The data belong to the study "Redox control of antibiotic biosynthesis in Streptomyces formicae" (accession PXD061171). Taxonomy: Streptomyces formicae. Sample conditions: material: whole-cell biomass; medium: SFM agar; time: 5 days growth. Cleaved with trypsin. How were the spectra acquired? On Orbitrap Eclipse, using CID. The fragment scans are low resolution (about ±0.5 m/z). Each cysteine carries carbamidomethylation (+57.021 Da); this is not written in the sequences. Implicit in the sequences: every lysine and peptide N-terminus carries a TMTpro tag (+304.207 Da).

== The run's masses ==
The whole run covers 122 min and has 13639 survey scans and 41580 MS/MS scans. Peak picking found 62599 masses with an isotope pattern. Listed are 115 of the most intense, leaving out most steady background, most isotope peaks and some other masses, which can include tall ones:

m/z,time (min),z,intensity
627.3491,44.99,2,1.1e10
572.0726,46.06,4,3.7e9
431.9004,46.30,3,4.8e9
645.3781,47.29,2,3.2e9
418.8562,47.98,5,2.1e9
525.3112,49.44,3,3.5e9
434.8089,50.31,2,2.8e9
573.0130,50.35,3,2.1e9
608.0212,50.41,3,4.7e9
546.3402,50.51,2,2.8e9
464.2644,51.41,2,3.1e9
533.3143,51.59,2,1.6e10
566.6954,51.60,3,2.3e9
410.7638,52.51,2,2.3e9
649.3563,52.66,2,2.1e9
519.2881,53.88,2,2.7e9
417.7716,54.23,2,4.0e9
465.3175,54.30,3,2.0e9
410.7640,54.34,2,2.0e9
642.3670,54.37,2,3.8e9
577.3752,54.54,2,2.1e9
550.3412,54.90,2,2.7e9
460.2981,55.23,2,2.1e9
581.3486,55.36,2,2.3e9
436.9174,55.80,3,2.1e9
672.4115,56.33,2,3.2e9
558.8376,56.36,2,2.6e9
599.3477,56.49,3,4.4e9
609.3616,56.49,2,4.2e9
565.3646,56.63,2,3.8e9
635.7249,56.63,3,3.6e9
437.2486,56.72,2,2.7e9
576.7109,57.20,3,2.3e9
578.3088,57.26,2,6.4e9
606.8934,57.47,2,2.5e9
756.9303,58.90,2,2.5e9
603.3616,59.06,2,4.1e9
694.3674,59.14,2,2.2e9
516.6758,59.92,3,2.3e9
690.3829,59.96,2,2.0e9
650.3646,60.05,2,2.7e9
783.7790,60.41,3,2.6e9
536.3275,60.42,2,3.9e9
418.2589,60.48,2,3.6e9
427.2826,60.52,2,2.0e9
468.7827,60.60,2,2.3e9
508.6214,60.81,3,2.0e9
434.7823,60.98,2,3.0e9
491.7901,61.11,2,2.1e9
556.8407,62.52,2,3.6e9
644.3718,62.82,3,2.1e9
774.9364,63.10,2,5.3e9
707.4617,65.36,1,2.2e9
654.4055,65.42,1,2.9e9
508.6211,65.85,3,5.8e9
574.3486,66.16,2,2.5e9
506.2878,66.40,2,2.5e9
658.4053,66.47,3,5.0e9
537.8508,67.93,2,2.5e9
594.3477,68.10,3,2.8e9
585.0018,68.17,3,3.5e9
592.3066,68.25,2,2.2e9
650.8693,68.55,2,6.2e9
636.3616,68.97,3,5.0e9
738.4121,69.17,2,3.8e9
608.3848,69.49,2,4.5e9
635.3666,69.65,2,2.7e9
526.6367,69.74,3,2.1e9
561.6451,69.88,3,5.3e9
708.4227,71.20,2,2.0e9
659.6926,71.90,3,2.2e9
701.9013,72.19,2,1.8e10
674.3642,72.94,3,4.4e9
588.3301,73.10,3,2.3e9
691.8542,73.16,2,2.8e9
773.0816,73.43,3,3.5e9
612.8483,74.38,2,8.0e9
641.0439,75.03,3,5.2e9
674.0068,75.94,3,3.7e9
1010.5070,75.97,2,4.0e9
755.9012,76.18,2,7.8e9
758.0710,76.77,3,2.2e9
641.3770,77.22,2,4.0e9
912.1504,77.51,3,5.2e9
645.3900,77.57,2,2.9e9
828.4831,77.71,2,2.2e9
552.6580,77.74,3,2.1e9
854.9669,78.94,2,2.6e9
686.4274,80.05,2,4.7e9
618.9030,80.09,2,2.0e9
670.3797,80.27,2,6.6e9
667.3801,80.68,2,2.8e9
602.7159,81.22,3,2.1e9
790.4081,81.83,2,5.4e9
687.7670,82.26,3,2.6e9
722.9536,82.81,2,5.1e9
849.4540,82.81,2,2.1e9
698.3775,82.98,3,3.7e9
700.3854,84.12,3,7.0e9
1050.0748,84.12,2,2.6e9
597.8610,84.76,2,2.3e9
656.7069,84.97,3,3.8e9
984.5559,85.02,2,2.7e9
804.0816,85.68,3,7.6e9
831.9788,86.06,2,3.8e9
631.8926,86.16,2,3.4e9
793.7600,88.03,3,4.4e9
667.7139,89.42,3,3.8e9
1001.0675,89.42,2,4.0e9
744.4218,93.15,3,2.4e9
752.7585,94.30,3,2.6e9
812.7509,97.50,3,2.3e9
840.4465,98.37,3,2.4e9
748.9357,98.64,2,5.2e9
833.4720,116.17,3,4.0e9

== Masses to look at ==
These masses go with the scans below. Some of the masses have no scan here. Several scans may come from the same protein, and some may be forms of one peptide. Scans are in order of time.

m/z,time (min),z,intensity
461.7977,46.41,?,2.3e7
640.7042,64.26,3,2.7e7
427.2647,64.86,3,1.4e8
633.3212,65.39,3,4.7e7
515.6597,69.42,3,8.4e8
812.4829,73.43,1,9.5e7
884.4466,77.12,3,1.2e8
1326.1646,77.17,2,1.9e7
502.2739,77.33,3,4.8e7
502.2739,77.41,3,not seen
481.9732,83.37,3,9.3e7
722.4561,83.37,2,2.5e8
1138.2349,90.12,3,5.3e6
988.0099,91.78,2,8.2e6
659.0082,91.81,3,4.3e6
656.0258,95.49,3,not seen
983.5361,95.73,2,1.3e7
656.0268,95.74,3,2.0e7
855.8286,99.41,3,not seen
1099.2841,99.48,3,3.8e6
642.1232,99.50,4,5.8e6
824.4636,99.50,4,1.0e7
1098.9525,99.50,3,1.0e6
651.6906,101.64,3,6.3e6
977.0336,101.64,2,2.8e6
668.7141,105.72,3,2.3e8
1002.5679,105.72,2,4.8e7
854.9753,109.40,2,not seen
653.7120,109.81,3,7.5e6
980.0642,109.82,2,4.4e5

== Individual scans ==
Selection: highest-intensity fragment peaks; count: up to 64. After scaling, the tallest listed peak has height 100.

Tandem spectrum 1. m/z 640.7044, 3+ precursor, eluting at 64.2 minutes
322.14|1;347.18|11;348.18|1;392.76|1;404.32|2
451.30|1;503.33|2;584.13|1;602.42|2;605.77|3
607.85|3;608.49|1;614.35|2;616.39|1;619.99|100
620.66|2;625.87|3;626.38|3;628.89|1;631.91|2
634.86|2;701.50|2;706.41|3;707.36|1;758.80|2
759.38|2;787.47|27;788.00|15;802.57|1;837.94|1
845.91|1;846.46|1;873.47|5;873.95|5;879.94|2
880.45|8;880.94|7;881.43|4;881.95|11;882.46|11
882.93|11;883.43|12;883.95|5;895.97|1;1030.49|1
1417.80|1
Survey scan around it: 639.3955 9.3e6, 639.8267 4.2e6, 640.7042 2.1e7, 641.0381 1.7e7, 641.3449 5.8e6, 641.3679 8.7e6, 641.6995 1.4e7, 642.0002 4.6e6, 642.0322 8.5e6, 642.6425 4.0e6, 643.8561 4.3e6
Peaks accounted for:
347.18,y3
706.41,y6
1417.80,y13
758.80,y14^2
404.32,b1
503.33,b2
602.42,b3
701.50,b4
802.57,b5
607.85,b9^2
787.47,b12^2
873.95,b14^2
707.36,y6 isotope
Possible identities:
  VVVVTAGQRPFDTAR, 0.99
Source protein: Uncharacterized protein (KY5_3497c, A0A291QAL7)

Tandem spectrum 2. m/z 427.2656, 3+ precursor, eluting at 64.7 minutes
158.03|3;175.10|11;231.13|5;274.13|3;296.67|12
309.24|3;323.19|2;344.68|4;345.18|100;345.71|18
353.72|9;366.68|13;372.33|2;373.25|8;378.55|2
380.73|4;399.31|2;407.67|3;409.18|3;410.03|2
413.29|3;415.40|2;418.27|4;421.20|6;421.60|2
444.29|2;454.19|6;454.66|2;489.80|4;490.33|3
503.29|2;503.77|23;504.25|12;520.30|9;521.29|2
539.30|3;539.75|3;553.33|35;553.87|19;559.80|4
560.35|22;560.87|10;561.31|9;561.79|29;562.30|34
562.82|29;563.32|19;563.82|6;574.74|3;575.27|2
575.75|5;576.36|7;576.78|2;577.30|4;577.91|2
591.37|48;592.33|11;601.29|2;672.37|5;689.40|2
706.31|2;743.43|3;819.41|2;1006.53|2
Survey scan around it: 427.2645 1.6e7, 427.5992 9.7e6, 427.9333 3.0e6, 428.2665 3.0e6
Peaks accounted for:
175.10,y1
274.13,y2
373.25,y3
520.30,y4
591.37,y5
296.67,y5^2
706.31,y6
353.72,y6^2
819.41,y7
231.13,b1^2
345.18,b3^2
380.73,b4^2
454.19,b5^2
1006.53,b6
503.77,b6^2
553.33,b7^2
158.03,y1-NH3
672.37,b3-NH3
743.43,b4-NH3
521.29,y4 isotope
592.33,y5 isotope
Possible identities:
  RLDAFVVR, 0.99
Source protein: Orotate phosphoribosyltransferase (pyrE, A0A291QC38)

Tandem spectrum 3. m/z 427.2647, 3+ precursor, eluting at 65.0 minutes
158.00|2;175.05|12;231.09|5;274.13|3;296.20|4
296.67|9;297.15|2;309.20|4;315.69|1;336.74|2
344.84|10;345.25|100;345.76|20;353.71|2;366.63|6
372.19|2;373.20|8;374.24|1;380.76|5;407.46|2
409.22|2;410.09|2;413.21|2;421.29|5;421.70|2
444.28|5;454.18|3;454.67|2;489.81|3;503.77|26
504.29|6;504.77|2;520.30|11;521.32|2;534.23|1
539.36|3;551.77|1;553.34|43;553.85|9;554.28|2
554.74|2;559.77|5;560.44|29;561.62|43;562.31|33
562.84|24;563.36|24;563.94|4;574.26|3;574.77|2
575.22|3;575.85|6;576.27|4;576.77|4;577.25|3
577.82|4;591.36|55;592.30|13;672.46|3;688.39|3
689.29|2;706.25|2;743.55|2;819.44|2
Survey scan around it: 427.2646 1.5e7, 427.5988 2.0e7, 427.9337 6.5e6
The same precursor as scan 2 and at about the same time. Recurring here: scan 2's b7^2, y1, y2, y3, y4, y5, y5^2 and y6^2.
Peaks accounted for:
175.05,y1
274.13,y2
373.20,y3
520.30,y4
591.36,y5
296.67,y5^2
353.71,y6^2
345.25,b3^2
380.76,b4^2
503.77,b6^2
553.34,b7^2
344.84,y6-H2O^2
672.46,b3-NH3
374.24,y3 isotope
521.32,y4 isotope
592.30,y5 isotope
Possible identities:
  RLDAFVVR, 0.99
Source protein: Orotate phosphoribosyltransferase (pyrE, A0A291QC38)

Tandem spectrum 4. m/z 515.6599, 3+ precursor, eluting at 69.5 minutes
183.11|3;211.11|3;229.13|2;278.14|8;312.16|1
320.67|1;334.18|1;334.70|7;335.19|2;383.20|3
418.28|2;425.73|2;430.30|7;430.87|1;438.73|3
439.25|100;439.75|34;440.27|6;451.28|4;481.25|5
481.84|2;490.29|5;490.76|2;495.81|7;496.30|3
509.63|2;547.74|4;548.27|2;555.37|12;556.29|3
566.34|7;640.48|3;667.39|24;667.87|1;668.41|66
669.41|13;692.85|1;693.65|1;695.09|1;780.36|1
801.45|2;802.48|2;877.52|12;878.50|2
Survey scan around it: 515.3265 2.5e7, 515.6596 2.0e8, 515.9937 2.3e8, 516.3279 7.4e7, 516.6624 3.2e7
Peaks accounted for:
451.28,y1
566.34,y2
667.39,y3
877.52,y5
439.25,y5^2
495.81,y6^2
555.37,b2
278.14,b2^2
668.41,b3
383.20,b4^2
490.29,b6^2
547.74,b7^2
430.30,y5-H2O^2
640.48,a3
509.63,parent-H2O^3
556.29,b2 isotope
669.41,b3 isotope
Possible identities:
  LHIPITDK, 0.99
Source protein: Pyruvate dehydrogenase E1 component (KY5_2447, A0A291Q7I9)

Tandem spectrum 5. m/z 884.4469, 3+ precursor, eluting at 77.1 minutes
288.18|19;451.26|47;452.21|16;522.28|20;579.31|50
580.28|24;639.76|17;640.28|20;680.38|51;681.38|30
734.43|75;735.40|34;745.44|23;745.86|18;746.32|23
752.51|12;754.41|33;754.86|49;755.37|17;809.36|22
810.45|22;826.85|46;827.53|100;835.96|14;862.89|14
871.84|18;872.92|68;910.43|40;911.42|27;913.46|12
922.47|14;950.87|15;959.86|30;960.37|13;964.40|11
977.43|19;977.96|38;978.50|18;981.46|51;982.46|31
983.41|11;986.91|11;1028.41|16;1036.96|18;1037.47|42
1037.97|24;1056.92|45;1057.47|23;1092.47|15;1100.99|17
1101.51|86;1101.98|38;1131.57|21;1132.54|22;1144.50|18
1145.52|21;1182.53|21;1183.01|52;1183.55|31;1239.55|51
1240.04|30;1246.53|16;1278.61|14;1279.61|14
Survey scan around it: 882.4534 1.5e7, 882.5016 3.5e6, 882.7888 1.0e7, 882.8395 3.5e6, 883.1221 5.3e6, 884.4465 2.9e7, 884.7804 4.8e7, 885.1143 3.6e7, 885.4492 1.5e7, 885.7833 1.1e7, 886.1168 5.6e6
Peaks accounted for:
288.18,y2
451.26,y3
522.28,y4
579.31,y5
680.38,y6
809.36,y7
910.43,y8
981.46,y9
1144.50,y10
959.86,y17^2
734.43,b4
1131.57,b8
1278.61,b9
754.86,b11^2
835.96,b12^2
1037.47,b16^2
1101.51,b18^2
1183.01,b19^2
1239.55,b20^2
745.44,b11-H2O^2
977.43,b15-H2O^2
452.21,y3 isotope
580.28,y5 isotope
735.40,b4 isotope
911.42,y8 isotope
982.46,y9 isotope
1279.61,b9 isotope
Possible identities:
  LNTTPDGQFQTYATETGAYIR, 0.99
Source protein: Pyruvate dehydrogenase E1 component (KY5_2447, A0A291Q7I9)

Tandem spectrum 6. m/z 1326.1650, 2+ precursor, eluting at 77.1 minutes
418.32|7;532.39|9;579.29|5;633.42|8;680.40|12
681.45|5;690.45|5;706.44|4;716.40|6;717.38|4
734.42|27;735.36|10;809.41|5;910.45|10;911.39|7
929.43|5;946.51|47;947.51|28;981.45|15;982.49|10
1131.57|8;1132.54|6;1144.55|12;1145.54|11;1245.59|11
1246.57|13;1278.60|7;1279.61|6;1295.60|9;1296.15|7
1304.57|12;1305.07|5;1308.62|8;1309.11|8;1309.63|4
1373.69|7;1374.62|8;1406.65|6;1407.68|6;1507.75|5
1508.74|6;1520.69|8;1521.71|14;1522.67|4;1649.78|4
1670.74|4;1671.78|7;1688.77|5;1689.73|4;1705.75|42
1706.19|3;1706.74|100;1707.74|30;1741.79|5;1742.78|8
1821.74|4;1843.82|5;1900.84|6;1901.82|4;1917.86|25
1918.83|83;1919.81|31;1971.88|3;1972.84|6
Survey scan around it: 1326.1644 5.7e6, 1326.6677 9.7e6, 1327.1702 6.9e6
The same neutral mass as scan 5, in a different charge state and at about the same time. The peaks in common include scan 5's b8, b9, y5, y6, y7, y8, y9 and y10.
Peaks accounted for:
579.29,y5
680.40,y6
809.41,y7
910.45,y8
981.45,y9
1144.55,y10
1245.59,y11
1373.69,y12
1520.69,y13
1705.75,y15
1917.86,y17
418.32,b1
532.39,b2
633.42,b3
734.42,b4
946.51,b6
1131.57,b8
1278.60,b9
1406.65,b10
1507.75,b11
1670.74,b12
1741.79,b13
1971.88,b15
1688.77,y15-NH3
1900.84,y17-NH3
716.40,b4-H2O
929.43,b6-NH3
706.44,a4
681.45,y6 isotope
735.36,b4 isotope
911.39,y8 isotope
947.51,b6 isotope
982.49,y9 isotope
1132.54,b8 isotope
1279.61,b9 isotope
1407.68,b10 isotope
1689.73,y15-NH3 isotope
1901.82,y17-NH3 isotope
Possible identities:
  LNTTPDGQFQTYATETGAYIR, 0.99
Source protein: Pyruvate dehydrogenase E1 component (KY5_2447, A0A291Q7I9)

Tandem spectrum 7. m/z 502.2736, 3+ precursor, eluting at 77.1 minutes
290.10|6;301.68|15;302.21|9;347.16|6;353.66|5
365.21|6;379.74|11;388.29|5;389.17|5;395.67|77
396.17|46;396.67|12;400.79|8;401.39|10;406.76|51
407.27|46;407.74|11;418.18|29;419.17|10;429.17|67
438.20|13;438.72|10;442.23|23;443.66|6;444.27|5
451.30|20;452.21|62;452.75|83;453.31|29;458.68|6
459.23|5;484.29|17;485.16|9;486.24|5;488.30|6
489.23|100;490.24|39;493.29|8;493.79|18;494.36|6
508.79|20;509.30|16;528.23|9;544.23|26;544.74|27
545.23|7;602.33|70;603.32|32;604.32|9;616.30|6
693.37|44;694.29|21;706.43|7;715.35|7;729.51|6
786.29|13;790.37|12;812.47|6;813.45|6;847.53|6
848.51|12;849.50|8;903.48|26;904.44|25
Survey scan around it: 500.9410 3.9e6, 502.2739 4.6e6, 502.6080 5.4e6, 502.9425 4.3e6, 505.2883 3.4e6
Peaks accounted for:
290.10,y2
418.18,y3
489.23,y4
602.33,y5
301.68,y5^2
715.35,y6
812.47,y7
406.76,y7^2
693.37,b3
790.37,b4
903.48,b5
452.21,b5^2
508.79,b6^2
544.23,b7^2
419.17,y3 isotope
490.24,y4 isotope
603.32,y5 isotope
694.29,b3 isotope
Possible identities:
  SWDPLLAQDR, 0.99
Source protein: Pyruvate dehydrogenase E1 component (KY5_2447, A0A291Q7I9)

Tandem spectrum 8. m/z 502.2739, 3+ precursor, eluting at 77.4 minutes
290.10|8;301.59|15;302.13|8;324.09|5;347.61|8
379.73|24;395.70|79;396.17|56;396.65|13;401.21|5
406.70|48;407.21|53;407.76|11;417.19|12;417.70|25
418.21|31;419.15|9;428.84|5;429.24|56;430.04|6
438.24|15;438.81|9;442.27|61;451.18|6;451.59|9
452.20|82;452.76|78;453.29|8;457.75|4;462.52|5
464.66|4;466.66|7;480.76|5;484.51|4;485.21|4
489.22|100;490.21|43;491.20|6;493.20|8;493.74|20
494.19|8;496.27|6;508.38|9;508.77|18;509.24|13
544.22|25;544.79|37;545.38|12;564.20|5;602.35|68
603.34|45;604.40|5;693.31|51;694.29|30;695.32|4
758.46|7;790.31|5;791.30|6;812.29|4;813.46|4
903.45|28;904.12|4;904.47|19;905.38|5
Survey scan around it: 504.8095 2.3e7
The same precursor as scan 7 and at about the same time. The peaks in common include scan 7's b5^2, b6^2, y2, y3, y4, y5, y5^2 and y7^2.
Peaks accounted for:
290.10,y2
418.21,y3
489.22,y4
602.35,y5
301.59,y5^2
407.21,y7^2
693.31,b3
790.31,b4
903.45,b5
452.20,b5^2
508.77,b6^2
544.79,b7^2
401.21,y3-NH3
419.15,y3 isotope
490.21,y4 isotope
694.29,b3 isotope
Possible identities:
  SWDPLLAQDR, 0.99
Source protein: Pyruvate dehydrogenase E1 component (KY5_2447, A0A291Q7I9)

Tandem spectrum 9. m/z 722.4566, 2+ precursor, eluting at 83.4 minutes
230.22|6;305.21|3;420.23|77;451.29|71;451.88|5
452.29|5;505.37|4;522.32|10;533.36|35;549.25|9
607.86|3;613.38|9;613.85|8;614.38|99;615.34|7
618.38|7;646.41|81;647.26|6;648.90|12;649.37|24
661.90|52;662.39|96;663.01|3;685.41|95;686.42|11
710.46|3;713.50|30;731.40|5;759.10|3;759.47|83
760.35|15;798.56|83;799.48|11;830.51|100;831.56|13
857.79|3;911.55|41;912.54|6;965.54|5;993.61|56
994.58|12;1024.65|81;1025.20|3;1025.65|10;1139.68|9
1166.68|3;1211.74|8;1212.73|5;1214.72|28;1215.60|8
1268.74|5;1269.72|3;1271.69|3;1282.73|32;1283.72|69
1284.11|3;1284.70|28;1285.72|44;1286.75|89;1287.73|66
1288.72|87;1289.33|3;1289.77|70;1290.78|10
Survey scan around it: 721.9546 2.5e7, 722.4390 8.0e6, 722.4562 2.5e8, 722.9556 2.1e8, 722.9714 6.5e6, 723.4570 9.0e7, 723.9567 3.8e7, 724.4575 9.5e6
Peaks accounted for:
451.29,y1
614.38,y2
685.41,y3
798.56,y4
911.55,y5
1024.65,y6
420.23,b1
533.36,b2
646.41,b3
759.47,b4
830.51,b5
993.61,b6
505.37,a2
618.38,a3
731.40,a4
965.54,a6
713.50,parent-H2O^2
615.34,y2 isotope
647.26,b3 isotope
686.42,y3 isotope
760.35,b4 isotope
799.48,y4 isotope
831.56,b5 isotope
912.54,y5 isotope
994.58,b6 isotope
Possible identities:
  DLLLAYK, 0.99
Source protein: Pyruvate dehydrogenase E1 component (KY5_2447, A0A291Q7I9)

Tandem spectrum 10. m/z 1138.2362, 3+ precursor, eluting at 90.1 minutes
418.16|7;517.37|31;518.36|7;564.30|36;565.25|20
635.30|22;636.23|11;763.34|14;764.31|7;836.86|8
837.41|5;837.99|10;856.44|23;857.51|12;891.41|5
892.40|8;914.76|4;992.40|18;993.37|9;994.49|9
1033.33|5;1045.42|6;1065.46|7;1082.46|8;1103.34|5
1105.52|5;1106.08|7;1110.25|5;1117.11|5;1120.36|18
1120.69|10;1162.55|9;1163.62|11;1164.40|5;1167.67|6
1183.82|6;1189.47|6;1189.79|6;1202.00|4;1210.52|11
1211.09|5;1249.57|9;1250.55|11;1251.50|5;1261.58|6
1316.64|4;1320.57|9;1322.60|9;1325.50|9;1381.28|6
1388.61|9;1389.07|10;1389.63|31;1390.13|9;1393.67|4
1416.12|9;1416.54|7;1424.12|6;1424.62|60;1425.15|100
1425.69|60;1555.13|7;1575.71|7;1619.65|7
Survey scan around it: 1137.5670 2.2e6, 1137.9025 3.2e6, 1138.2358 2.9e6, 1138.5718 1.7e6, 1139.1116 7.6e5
Peaks accounted for:
564.30,y4
635.30,y5
763.34,y6
891.41,y7
992.40,y8
1105.52,y9
1162.55,y10
1249.57,y11
1320.57,y12
1065.46,y19^2
418.16,b1
517.37,b2
856.44,b6
1167.67,b9
1210.52,b21^2
1389.07,b24^2
1424.62,b25^2
518.36,b2 isotope
636.23,y5 isotope
764.31,y6 isotope
857.51,b6 isotope
993.37,y8 isotope
Possible identities:
  IVPGGQPTLDDQFMSEAASGLTQQAPYER with an M+2 precursor, 0.90
  IVPGGQPTLDDQ(deam)FMSEAASGLTQQAPYER with an M+1 precursor, 0.05
Source protein: GPP34 family phosphoprotein (KY5_7595c, A0A291QMC8)

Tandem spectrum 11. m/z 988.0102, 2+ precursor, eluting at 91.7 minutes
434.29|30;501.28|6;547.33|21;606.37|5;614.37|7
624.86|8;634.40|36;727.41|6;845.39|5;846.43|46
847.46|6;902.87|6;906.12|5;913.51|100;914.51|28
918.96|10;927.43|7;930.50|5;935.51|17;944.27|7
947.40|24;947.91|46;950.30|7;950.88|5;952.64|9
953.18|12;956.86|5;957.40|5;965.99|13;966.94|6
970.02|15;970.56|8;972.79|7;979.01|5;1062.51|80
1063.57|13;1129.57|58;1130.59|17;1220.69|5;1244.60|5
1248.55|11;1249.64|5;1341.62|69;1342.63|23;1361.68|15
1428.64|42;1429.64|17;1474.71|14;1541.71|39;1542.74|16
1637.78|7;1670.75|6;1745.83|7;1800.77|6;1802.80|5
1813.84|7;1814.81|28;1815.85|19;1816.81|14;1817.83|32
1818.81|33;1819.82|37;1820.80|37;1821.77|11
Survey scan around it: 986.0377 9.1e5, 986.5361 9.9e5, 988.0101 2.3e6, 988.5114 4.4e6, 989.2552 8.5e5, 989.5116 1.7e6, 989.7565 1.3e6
Peaks accounted for:
501.28,y3
614.37,y4
727.41,y5
913.51,y6
1129.57,y8
1244.60,y9
1341.62,y10
1428.64,y11
1541.71,y12
434.29,b1
547.33,b2
634.40,b3
846.43,b5
947.40,b6
1062.51,b7
1248.55,b8
1361.68,b9
1474.71,b10
1637.78,b11
1800.77,b12
930.50,b6-NH3
606.37,a3
1220.69,a8
979.01,parent-H2O^2
847.46,b5 isotope
914.51,y6 isotope
1063.57,b7 isotope
1130.59,y8 isotope
1249.64,b8 isotope
1342.63,y10 isotope
1429.64,y11 isotope
1542.74,y12 isotope
Possible identities:
  ELSPDTDWILYYR, 0.99
Source protein: Uncharacterized protein (KY5_3497c, A0A291QAL7)

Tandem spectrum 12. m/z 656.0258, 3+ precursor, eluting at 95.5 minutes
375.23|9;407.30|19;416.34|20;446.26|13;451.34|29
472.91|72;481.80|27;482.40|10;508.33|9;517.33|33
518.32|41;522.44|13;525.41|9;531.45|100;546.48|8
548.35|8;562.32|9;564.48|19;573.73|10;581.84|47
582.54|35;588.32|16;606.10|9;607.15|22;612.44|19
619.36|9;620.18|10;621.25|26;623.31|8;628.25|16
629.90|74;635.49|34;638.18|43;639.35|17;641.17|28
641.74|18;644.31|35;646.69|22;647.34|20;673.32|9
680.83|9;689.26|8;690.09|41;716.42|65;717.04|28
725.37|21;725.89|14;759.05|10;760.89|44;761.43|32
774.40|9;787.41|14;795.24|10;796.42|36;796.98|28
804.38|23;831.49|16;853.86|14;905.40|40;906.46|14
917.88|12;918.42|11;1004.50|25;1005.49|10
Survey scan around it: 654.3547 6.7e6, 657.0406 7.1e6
Peaks accounted for:
375.23,y3
446.26,y4
517.33,y5
588.32,y6
689.26,y7
804.38,y8
905.40,y9
1004.50,y10
562.32,b3
531.45,b8^2
581.84,b9^2
690.09,b11^2
725.37,b12^2
760.89,b13^2
796.42,b14^2
831.49,b6-H2O
716.42,b12-H2O^2
906.46,y9 isotope
1005.49,y10 isotope
Possible identities:
  SGLVTSLVTDTAAADQL, 0.90
Source protein: Putative transcriptional regulator (KY5_1245c, A0A291Q423)

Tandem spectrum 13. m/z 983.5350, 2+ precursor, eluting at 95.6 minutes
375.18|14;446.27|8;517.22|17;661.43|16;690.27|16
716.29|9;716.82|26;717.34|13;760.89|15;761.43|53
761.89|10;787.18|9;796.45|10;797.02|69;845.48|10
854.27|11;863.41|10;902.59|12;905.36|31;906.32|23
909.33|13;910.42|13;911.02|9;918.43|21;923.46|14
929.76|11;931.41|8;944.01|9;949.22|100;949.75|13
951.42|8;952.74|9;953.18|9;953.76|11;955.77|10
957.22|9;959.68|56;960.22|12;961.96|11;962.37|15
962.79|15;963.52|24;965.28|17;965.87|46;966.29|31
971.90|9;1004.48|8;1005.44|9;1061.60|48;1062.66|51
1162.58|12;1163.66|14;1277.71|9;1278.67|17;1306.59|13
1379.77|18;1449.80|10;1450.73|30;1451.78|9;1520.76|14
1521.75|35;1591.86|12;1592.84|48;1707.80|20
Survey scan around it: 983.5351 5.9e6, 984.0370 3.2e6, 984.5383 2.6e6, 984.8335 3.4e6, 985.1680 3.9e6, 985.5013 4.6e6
The same neutral mass as scan 12, at another charge and at about the same time. Recurring here: that scan's y3, y4, y5, y9 and y10.
Peaks accounted for:
375.18,y3
446.27,y4
517.22,y5
905.36,y9
1004.48,y10
661.43,b4
1061.60,b8
1162.58,b9
1277.71,b10
1449.80,b12
1520.76,b13
1591.86,b14
Possible identities:
  SGLVTSLVTDTAAADQL, 0.90
Source protein: Putative transcriptional regulator (KY5_1245c, A0A291Q423)

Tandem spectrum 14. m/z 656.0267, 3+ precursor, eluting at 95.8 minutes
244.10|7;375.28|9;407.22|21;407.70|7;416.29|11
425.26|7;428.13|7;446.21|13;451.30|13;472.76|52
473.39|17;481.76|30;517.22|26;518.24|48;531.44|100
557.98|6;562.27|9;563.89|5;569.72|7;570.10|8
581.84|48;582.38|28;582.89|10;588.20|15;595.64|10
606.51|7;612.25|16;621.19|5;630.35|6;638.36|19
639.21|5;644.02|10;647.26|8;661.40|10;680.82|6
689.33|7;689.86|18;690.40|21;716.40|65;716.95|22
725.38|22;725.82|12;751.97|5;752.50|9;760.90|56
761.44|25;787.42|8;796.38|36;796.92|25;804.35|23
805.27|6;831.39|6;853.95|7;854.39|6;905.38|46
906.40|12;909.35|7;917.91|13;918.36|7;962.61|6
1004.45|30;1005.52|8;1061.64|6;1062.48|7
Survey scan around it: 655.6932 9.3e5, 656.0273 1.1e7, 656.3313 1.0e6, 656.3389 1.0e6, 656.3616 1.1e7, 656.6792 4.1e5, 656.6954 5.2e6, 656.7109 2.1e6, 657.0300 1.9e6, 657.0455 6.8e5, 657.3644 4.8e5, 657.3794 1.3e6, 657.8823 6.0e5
The same precursor as scan 12 and at about the same time. Shared peaks include that scan's y3, y4, y5, y6, y7, y8, y9 and y10.
Peaks accounted for:
375.28,y3
446.21,y4
517.22,y5
588.20,y6
689.33,y7
804.35,y8
905.38,y9
1004.45,y10
562.27,b3
661.40,b4
962.61,b7
1061.64,b8
531.44,b8^2
581.84,b9^2
689.86,b11^2
725.38,b12^2
760.90,b13^2
796.38,b14^2
853.95,b15^2
917.91,b16^2
428.13,y4-H2O
831.39,b6-H2O
630.35,b10-H2O^2
680.82,b11-H2O^2
716.40,b12-H2O^2
751.97,b13-H2O^2
805.27,y8 isotope
906.40,y9 isotope
1005.52,y10 isotope
Possible identities:
  SGLVTSLVTDTAAADQL, 0.99
Source protein: Putative transcriptional regulator (KY5_1245c, A0A291Q423)

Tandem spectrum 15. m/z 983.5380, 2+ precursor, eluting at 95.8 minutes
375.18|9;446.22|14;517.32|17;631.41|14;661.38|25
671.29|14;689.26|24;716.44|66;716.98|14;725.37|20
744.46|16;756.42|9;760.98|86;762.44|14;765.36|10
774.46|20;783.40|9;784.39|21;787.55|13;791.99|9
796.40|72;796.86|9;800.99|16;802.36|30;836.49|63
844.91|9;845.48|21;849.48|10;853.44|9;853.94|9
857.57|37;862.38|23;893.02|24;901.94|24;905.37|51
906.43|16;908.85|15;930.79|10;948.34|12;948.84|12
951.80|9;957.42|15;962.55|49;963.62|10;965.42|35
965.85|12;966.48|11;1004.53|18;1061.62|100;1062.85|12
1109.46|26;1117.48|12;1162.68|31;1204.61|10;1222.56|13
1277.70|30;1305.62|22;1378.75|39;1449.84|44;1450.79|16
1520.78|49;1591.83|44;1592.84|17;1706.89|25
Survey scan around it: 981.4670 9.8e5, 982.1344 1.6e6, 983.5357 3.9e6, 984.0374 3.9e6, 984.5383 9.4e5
Same neutral mass as scan 14, at another charge and at about the same time. The peaks in common include that scan's b7, b8, y3, y4, y5, y7, y9 and y10.
Peaks accounted for:
375.18,y3
446.22,y4
517.32,y5
689.26,y7
905.37,y9
1004.53,y10
1117.48,y11
1204.61,y12
1305.62,y13
661.38,b4
762.44,b5
849.48,b6
962.55,b7
1061.62,b8
1162.68,b9
1277.70,b10
1378.75,b11
1449.84,b12
1520.78,b13
1591.83,b14
1706.89,b15
671.29,y7-H2O
744.46,b5-H2O
906.43,y9 isotope
963.62,b7 isotope
1450.79,b12 isotope
1592.84,b14 isotope
Possible identities:
  SGLVTSLVTDTAAADQL, 0.99
Source protein: Putative transcriptional regulator (KY5_1245c, A0A291Q423)

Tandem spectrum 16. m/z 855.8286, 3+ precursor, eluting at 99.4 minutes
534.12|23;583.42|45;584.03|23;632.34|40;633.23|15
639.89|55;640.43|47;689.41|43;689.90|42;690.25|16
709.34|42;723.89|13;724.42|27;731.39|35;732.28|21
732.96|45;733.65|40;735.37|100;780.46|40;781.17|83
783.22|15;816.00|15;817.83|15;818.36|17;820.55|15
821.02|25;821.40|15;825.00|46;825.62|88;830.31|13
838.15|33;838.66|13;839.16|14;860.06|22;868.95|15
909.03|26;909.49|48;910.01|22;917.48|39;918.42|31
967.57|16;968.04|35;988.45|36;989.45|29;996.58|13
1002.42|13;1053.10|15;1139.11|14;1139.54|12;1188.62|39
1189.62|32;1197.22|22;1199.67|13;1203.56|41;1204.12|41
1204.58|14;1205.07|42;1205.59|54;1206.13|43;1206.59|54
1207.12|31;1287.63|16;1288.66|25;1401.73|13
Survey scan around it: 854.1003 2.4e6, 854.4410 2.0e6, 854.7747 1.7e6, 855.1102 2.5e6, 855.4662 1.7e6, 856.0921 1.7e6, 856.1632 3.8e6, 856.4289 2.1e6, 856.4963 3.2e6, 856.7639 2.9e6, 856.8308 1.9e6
Peaks accounted for:
632.34,y6
731.39,y7
830.31,y8
917.48,y9
988.45,y10
1188.62,y12
1287.63,y13
534.12,b4^2
583.42,b5^2
639.89,b6^2
689.41,b7^2
732.96,b8^2
825.00,b10^2
868.95,b11^2
968.04,b13^2
996.58,b14^2
1053.10,b15^2
1139.11,b17^2
816.00,b10-H2O^2
909.03,b12-H2O^2
838.66,a2
633.23,y6 isotope
732.28,y7 isotope
1189.62,y12 isotope
Possible identities:
  EKEAVLVSLASVVGIGDDR, 0.99
Source protein: GPP34 family phosphoprotein (KY5_7595c, A0A291QMC8)

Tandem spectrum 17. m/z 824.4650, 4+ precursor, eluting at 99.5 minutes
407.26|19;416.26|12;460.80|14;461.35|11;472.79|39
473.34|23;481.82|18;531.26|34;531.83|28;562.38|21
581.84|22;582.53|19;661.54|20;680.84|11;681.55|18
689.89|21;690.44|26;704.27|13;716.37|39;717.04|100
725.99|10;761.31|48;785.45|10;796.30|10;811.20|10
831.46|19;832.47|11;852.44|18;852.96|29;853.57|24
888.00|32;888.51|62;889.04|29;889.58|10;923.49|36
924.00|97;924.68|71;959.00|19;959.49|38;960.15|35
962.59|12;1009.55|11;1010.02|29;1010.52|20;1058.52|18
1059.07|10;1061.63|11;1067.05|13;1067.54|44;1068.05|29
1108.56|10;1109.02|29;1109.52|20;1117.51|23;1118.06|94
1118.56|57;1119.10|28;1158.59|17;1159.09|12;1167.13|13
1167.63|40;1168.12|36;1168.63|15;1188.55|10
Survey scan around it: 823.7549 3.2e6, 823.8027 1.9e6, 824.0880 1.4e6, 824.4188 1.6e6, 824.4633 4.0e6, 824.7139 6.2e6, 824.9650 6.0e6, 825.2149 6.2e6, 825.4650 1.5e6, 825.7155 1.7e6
Relative to scan 15, this peptide measures about 1328.77 Da heavier. The peaks in common include that scan's b4, b7 and b8.
Peaks accounted for:
473.34,y4
460.80,y8^2
852.96,y16^2
888.00,y17^2
924.00,y18^2
959.49,y19^2
1010.02,y20^2
1067.54,y21^2
1118.06,y22^2
1167.63,y23^2
562.38,b3
661.54,b4
962.59,b7
1061.63,b8
1188.55,b22^2
831.46,b6-H2O
832.47,b6-H2O isotope
Possible identities:
  SGLVTSLVTDTAAADQLLVAGSPPRPALNR, 0.90
Source protein: Putative transcriptional regulator (KY5_1245c, A0A291Q423)

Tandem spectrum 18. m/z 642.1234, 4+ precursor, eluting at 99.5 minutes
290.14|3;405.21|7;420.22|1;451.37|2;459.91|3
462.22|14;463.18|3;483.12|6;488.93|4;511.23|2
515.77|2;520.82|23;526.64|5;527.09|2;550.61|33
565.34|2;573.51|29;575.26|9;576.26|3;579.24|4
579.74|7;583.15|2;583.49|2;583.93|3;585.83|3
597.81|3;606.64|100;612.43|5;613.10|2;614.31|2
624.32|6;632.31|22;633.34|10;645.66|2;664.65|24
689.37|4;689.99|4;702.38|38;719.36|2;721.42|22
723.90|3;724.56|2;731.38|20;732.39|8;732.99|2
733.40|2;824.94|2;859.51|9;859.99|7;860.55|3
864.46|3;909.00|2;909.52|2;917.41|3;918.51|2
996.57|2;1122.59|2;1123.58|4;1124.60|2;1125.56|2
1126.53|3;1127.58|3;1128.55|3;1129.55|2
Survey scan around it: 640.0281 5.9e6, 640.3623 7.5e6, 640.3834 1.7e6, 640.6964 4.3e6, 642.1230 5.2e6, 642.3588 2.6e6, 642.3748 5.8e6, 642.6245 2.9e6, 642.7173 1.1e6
Same neutral mass as scan 16, in a different charge state and at about the same time. Recurring here: scan 16's b5^2, y6, y7 and y9.
Peaks accounted for:
290.14,y2
405.21,y3
462.22,y4
575.26,y5
632.31,y6
731.38,y7
917.41,y9
583.49,b5^2
614.31,y6-H2O
859.51,b11-H2O^2
463.18,y4 isotope
576.26,y5 isotope
633.34,y6 isotope
732.39,y7 isotope
918.51,y9 isotope
Possible identities:
  EKEAVLVSLASVVGIGDDR, 0.99
Source protein: GPP34 family phosphoprotein (KY5_7595c, A0A291QMC8)

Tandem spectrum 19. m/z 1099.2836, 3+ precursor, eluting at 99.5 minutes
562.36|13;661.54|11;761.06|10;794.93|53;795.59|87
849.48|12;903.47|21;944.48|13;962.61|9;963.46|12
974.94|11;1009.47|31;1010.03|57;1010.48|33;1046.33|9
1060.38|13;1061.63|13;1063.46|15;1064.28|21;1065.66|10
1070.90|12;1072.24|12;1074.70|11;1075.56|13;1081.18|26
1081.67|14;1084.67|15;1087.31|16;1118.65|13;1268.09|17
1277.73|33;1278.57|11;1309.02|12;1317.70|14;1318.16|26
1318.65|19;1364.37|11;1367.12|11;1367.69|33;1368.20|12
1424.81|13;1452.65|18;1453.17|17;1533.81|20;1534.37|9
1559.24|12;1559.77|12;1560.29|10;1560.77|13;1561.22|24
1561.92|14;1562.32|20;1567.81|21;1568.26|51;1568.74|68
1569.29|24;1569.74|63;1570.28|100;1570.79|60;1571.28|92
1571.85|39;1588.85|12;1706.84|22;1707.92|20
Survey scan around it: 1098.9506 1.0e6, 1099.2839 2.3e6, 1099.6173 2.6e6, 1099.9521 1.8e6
Peaks accounted for:
1588.85,y15
794.93,y15^2
1010.03,y20^2
1318.16,y26^2
1367.69,y27^2
1452.65,y29^2
562.36,b3
661.54,b4
849.48,b6
962.61,b7
1061.63,b8
1277.73,b10
1706.84,b15
974.94,b17^2
1561.22,b29^2
903.47,y8-NH3
1118.65,y11-NH3
944.48,b7-H2O
1278.57,b10 isotope
1707.92,b15 isotope
Possible identities:
  SGLVTSLVTDTAAADQLLVAGSPPRPALNR with an M+1 precursor, 0.90
Source protein: Putative transcriptional regulator (KY5_1245c, A0A291Q423)

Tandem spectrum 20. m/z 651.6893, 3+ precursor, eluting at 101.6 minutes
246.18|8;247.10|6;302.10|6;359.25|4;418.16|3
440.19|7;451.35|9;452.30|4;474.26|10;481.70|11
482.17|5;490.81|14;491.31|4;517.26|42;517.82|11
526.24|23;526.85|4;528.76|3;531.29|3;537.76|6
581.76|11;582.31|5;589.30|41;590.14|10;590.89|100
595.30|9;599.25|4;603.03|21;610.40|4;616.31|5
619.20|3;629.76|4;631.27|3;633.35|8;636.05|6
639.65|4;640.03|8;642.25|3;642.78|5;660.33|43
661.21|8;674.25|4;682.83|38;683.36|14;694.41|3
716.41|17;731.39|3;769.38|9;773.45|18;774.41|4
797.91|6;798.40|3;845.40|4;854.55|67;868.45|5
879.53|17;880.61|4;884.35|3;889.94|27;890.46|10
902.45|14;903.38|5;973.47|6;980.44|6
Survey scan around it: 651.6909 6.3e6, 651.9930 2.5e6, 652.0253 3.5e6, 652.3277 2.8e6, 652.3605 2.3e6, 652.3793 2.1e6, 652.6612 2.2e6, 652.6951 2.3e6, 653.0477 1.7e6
Peaks accounted for:
246.18,y2
359.25,y3
474.26,y4
589.30,y5
660.33,y6
773.45,y7
902.45,y8
973.47,y9
537.76,y10^2
716.41,b4
879.53,b5
490.81,b6^2
526.24,b7^2
590.89,b8^2
682.83,b10^2
797.91,b12^2
854.55,b13^2
889.94,b14^2
517.26,b7-H2O^2
581.76,b8-H2O^2
590.14,y5 isotope
661.21,y6 isotope
774.41,y7 isotope
880.61,b5 isotope
903.38,y8 isotope
Possible identities:
  NIALYTAELADDLAR, 0.99
Source protein: C1 regulatory protein (KY5_2954, A0A291Q8L7)

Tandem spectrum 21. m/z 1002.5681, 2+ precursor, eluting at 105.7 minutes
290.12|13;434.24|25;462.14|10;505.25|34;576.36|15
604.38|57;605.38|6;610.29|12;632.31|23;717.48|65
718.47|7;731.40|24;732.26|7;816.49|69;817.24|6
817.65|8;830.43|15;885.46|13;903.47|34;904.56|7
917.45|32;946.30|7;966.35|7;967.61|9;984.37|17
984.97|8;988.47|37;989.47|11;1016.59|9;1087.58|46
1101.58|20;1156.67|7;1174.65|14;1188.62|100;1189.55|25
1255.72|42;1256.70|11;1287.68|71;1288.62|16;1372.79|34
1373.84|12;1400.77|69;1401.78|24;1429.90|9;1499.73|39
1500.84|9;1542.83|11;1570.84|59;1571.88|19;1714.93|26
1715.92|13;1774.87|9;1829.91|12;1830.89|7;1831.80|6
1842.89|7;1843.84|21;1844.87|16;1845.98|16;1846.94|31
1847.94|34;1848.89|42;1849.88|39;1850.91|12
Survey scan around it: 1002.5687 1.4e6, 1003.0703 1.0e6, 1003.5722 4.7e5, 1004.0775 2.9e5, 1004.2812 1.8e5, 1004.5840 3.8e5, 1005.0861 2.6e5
Compared with scan 16, the neutral mass is about 561.34 Da lighter. Shared peaks include scan 16's y6, y7, y8, y9, y10, y12 and y13.
Peaks accounted for:
290.12,y2
462.14,y4
632.31,y6
731.40,y7
830.43,y8
917.45,y9
988.47,y10
1101.58,y11
1188.62,y12
1287.68,y13
1400.77,y14
1499.73,y15
1570.84,y16
434.24,b1
505.25,b2
604.38,b3
717.48,b4
816.49,b5
903.47,b6
1016.59,b7
1087.58,b8
1174.65,b9
1372.79,b11
1429.90,b12
1542.83,b13
1714.93,b15
1829.91,b16
885.46,b6-H2O
1156.67,b9-H2O
1255.72,b10-H2O
576.36,a3
605.38,b3 isotope
718.47,b4 isotope
732.26,y7 isotope
904.56,b6 isotope
989.47,y10 isotope
1189.55,y12 isotope
1256.70,b10-H2O isotope
1288.62,y13 isotope
1373.84,b11 isotope
1401.78,y14 isotope
1500.84,y15 isotope
1571.88,y16 isotope
1715.92,b15 isotope
1830.89,b16 isotope
Possible identities:
  EAVLVSLASVVGIGDDR, 0.99
Source protein: GPP34 family phosphoprotein (KY5_7595c, A0A291QMC8)

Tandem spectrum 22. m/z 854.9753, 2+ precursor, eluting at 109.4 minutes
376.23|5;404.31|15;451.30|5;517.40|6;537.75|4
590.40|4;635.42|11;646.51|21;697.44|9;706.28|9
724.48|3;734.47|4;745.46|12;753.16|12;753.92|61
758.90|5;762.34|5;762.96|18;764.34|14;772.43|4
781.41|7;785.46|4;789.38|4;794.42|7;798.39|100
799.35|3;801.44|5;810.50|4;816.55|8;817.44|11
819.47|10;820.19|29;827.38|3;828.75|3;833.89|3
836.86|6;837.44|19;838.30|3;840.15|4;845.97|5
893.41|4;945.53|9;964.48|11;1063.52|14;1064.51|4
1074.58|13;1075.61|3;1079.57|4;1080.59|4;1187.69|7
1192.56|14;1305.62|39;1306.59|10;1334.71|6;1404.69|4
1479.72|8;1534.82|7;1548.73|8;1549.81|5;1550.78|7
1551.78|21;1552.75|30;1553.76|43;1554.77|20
Peaks accounted for:
635.42,y5
764.34,y6
893.41,y7
964.48,y8
1063.52,y9
1192.56,y10
1305.62,y11
404.31,b1
517.40,b2
646.51,b3
745.46,b4
816.55,b5
945.53,b6
1074.58,b7
1187.69,b8
1334.71,b9
1534.82,b11
798.39,b5-H2O
376.23,a1
845.97,parent-H2O^2
799.35,b5-H2O isotope
1064.51,y9 isotope
1075.61,b7 isotope
1306.59,y11 isotope
Possible identities:
  VLEVAEELFAER, 0.99
Source protein: Transcriptional regulator, TetR family (KY5_7860, A0A291QMU5)

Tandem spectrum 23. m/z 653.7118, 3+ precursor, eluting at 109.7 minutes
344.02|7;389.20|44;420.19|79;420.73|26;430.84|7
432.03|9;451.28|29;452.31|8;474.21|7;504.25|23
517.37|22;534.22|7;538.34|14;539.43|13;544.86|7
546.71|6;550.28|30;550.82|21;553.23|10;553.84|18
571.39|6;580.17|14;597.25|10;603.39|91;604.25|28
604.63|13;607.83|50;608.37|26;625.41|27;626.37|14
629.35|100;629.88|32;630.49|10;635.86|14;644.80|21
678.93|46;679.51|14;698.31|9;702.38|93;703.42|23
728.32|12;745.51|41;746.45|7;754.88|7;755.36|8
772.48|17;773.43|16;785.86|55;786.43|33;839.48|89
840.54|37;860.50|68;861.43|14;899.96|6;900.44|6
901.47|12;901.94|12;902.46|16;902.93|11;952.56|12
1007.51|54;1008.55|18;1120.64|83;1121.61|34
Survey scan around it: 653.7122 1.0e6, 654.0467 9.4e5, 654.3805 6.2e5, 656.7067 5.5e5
Peaks accounted for:
389.20,y3
504.25,y4
603.39,y5
702.38,y6
839.48,y7
420.19,y7^2
952.56,y8
550.28,y9^2
607.83,y10^2
517.37,b2
745.51,b4
860.50,b5
430.84,b5^2
1007.51,b6
1120.64,b7
629.35,b8^2
678.93,b9^2
728.32,b10^2
785.86,b11^2
604.25,y5 isotope
703.42,y6 isotope
746.45,b4 isotope
840.54,y7 isotope
861.43,b5 isotope
1008.55,b6 isotope
1121.61,b7 isotope
Possible identities:
  LVLDDFIHVVDTLR, 0.99
Source protein: Oxidoreductase, Gfo/Idh/MocA family (KY5_1070c, A0A291Q3J5)

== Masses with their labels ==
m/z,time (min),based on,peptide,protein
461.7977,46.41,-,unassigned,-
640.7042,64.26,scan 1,VVVVTAGQRPFDTAR,Uncharacterized protein (A0A291QAL7)
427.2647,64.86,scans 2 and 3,RLDAFVVR,pyrE
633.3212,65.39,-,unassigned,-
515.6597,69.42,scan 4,LHIPITDK,Pyruvate dehydrogenase E1 component (A0A291Q7I9)
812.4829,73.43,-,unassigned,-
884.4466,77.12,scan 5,LNTTPDGQFQTYATETGAYIR,Pyruvate dehydrogenase E1 component (A0A291Q7I9)
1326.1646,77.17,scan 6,LNTTPDGQFQTYATETGAYIR,Pyruvate dehydrogenase E1 component (A0A291Q7I9)
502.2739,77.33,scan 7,SWDPLLAQDR,Pyruvate dehydrogenase E1 component (A0A291Q7I9)
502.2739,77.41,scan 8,SWDPLLAQDR,Pyruvate dehydrogenase E1 component (A0A291Q7I9)
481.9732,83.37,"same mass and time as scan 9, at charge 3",DLLLAYK,Pyruvate dehydrogenase E1 component (A0A291Q7I9)
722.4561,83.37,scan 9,DLLLAYK,Pyruvate dehydrogenase E1 component (A0A291Q7I9)
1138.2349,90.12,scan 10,IVPGGQPTLDDQFMSEAASGLTQQAPYER with an M+2 precursor,GPP34 family phosphoprotein (A0A291QMC8)
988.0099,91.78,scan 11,ELSPDTDWILYYR,Uncharacterized protein (A0A291QAL7)
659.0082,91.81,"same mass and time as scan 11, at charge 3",ELSPDTDWILYYR,Uncharacterized protein (A0A291QAL7)
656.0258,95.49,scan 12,SGLVTSLVTDTAAADQL,Putative transcriptional regulator (A0A291Q423)
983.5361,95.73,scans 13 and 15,SGLVTSLVTDTAAADQL,Putative transcriptional regulator (A0A291Q423)
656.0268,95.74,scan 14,SGLVTSLVTDTAAADQL,Putative transcriptional regulator (A0A291Q423)
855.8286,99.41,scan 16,EKEAVLVSLASVVGIGDDR,GPP34 family phosphoprotein (A0A291QMC8)
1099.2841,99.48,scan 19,SGLVTSLVTDTAAADQLLVAGSPPRPALNR with an M+1 precursor,Putative transcriptional regulator (A0A291Q423)
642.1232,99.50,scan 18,EKEAVLVSLASVVGIGDDR,GPP34 family phosphoprotein (A0A291QMC8)
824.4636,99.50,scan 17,SGLVTSLVTDTAAADQLLVAGSPPRPALNR,Putative transcriptional regulator (A0A291Q423)
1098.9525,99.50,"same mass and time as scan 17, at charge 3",SGLVTSLVTDTAAADQLLVAGSPPRPALNR,Putative transcriptional regulator (A0A291Q423)
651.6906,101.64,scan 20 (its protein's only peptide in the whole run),NIALYTAELADDLAR,C1 regulatory protein (A0A291Q8L7) (rests on one peptide)
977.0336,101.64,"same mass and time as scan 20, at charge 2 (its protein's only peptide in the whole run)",NIALYTAELADDLAR,C1 regulatory protein (A0A291Q8L7) (rests on one peptide)
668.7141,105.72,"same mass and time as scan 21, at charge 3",EAVLVSLASVVGIGDDR,GPP34 family phosphoprotein (A0A291QMC8)
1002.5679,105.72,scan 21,EAVLVSLASVVGIGDDR,GPP34 family phosphoprotein (A0A291QMC8)
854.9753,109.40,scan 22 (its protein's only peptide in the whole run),VLEVAEELFAER,"Transcriptional regulator, TetR family (A0A291QMU5) (rests on one peptide)"
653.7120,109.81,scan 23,LVLDDFIHVVDTLR,"Oxidoreductase, Gfo/Idh/MocA family (A0A291Q3J5)"
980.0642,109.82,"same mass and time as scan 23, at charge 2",LVLDDFIHVVDTLR,"Oxidoreductase, Gfo/Idh/MocA family (A0A291Q3J5)"

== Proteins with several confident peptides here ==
- Scans 1 and 11: 2 peptides of Uncharacterized protein (KY5_3497c, A0A291QAL7). These scans cover residues 260-274 and 822-834 of its 1126 residues.
- Scans 4, 5, 6, 7, 8 and 9: 4 peptides of Pyruvate dehydrogenase E1 component (KY5_2447, A0A291Q7I9). These scans cover residues 312-321, 329-349, 439-446 and 568-574 of its 910 residues.
- Scans 10, 16, 18 and 21: 3 peptides of GPP34 family phosphoprotein (KY5_7595c, A0A291QMC8). These scans cover residues 48-76 and 134-152 of its 199 residues.
- Scans 12, 13, 14, 15, 17 and 19: 2 peptides of Putative transcriptional regulator (KY5_1245c, A0A291Q423). These scans cover residues 305-334 of its 340 residues.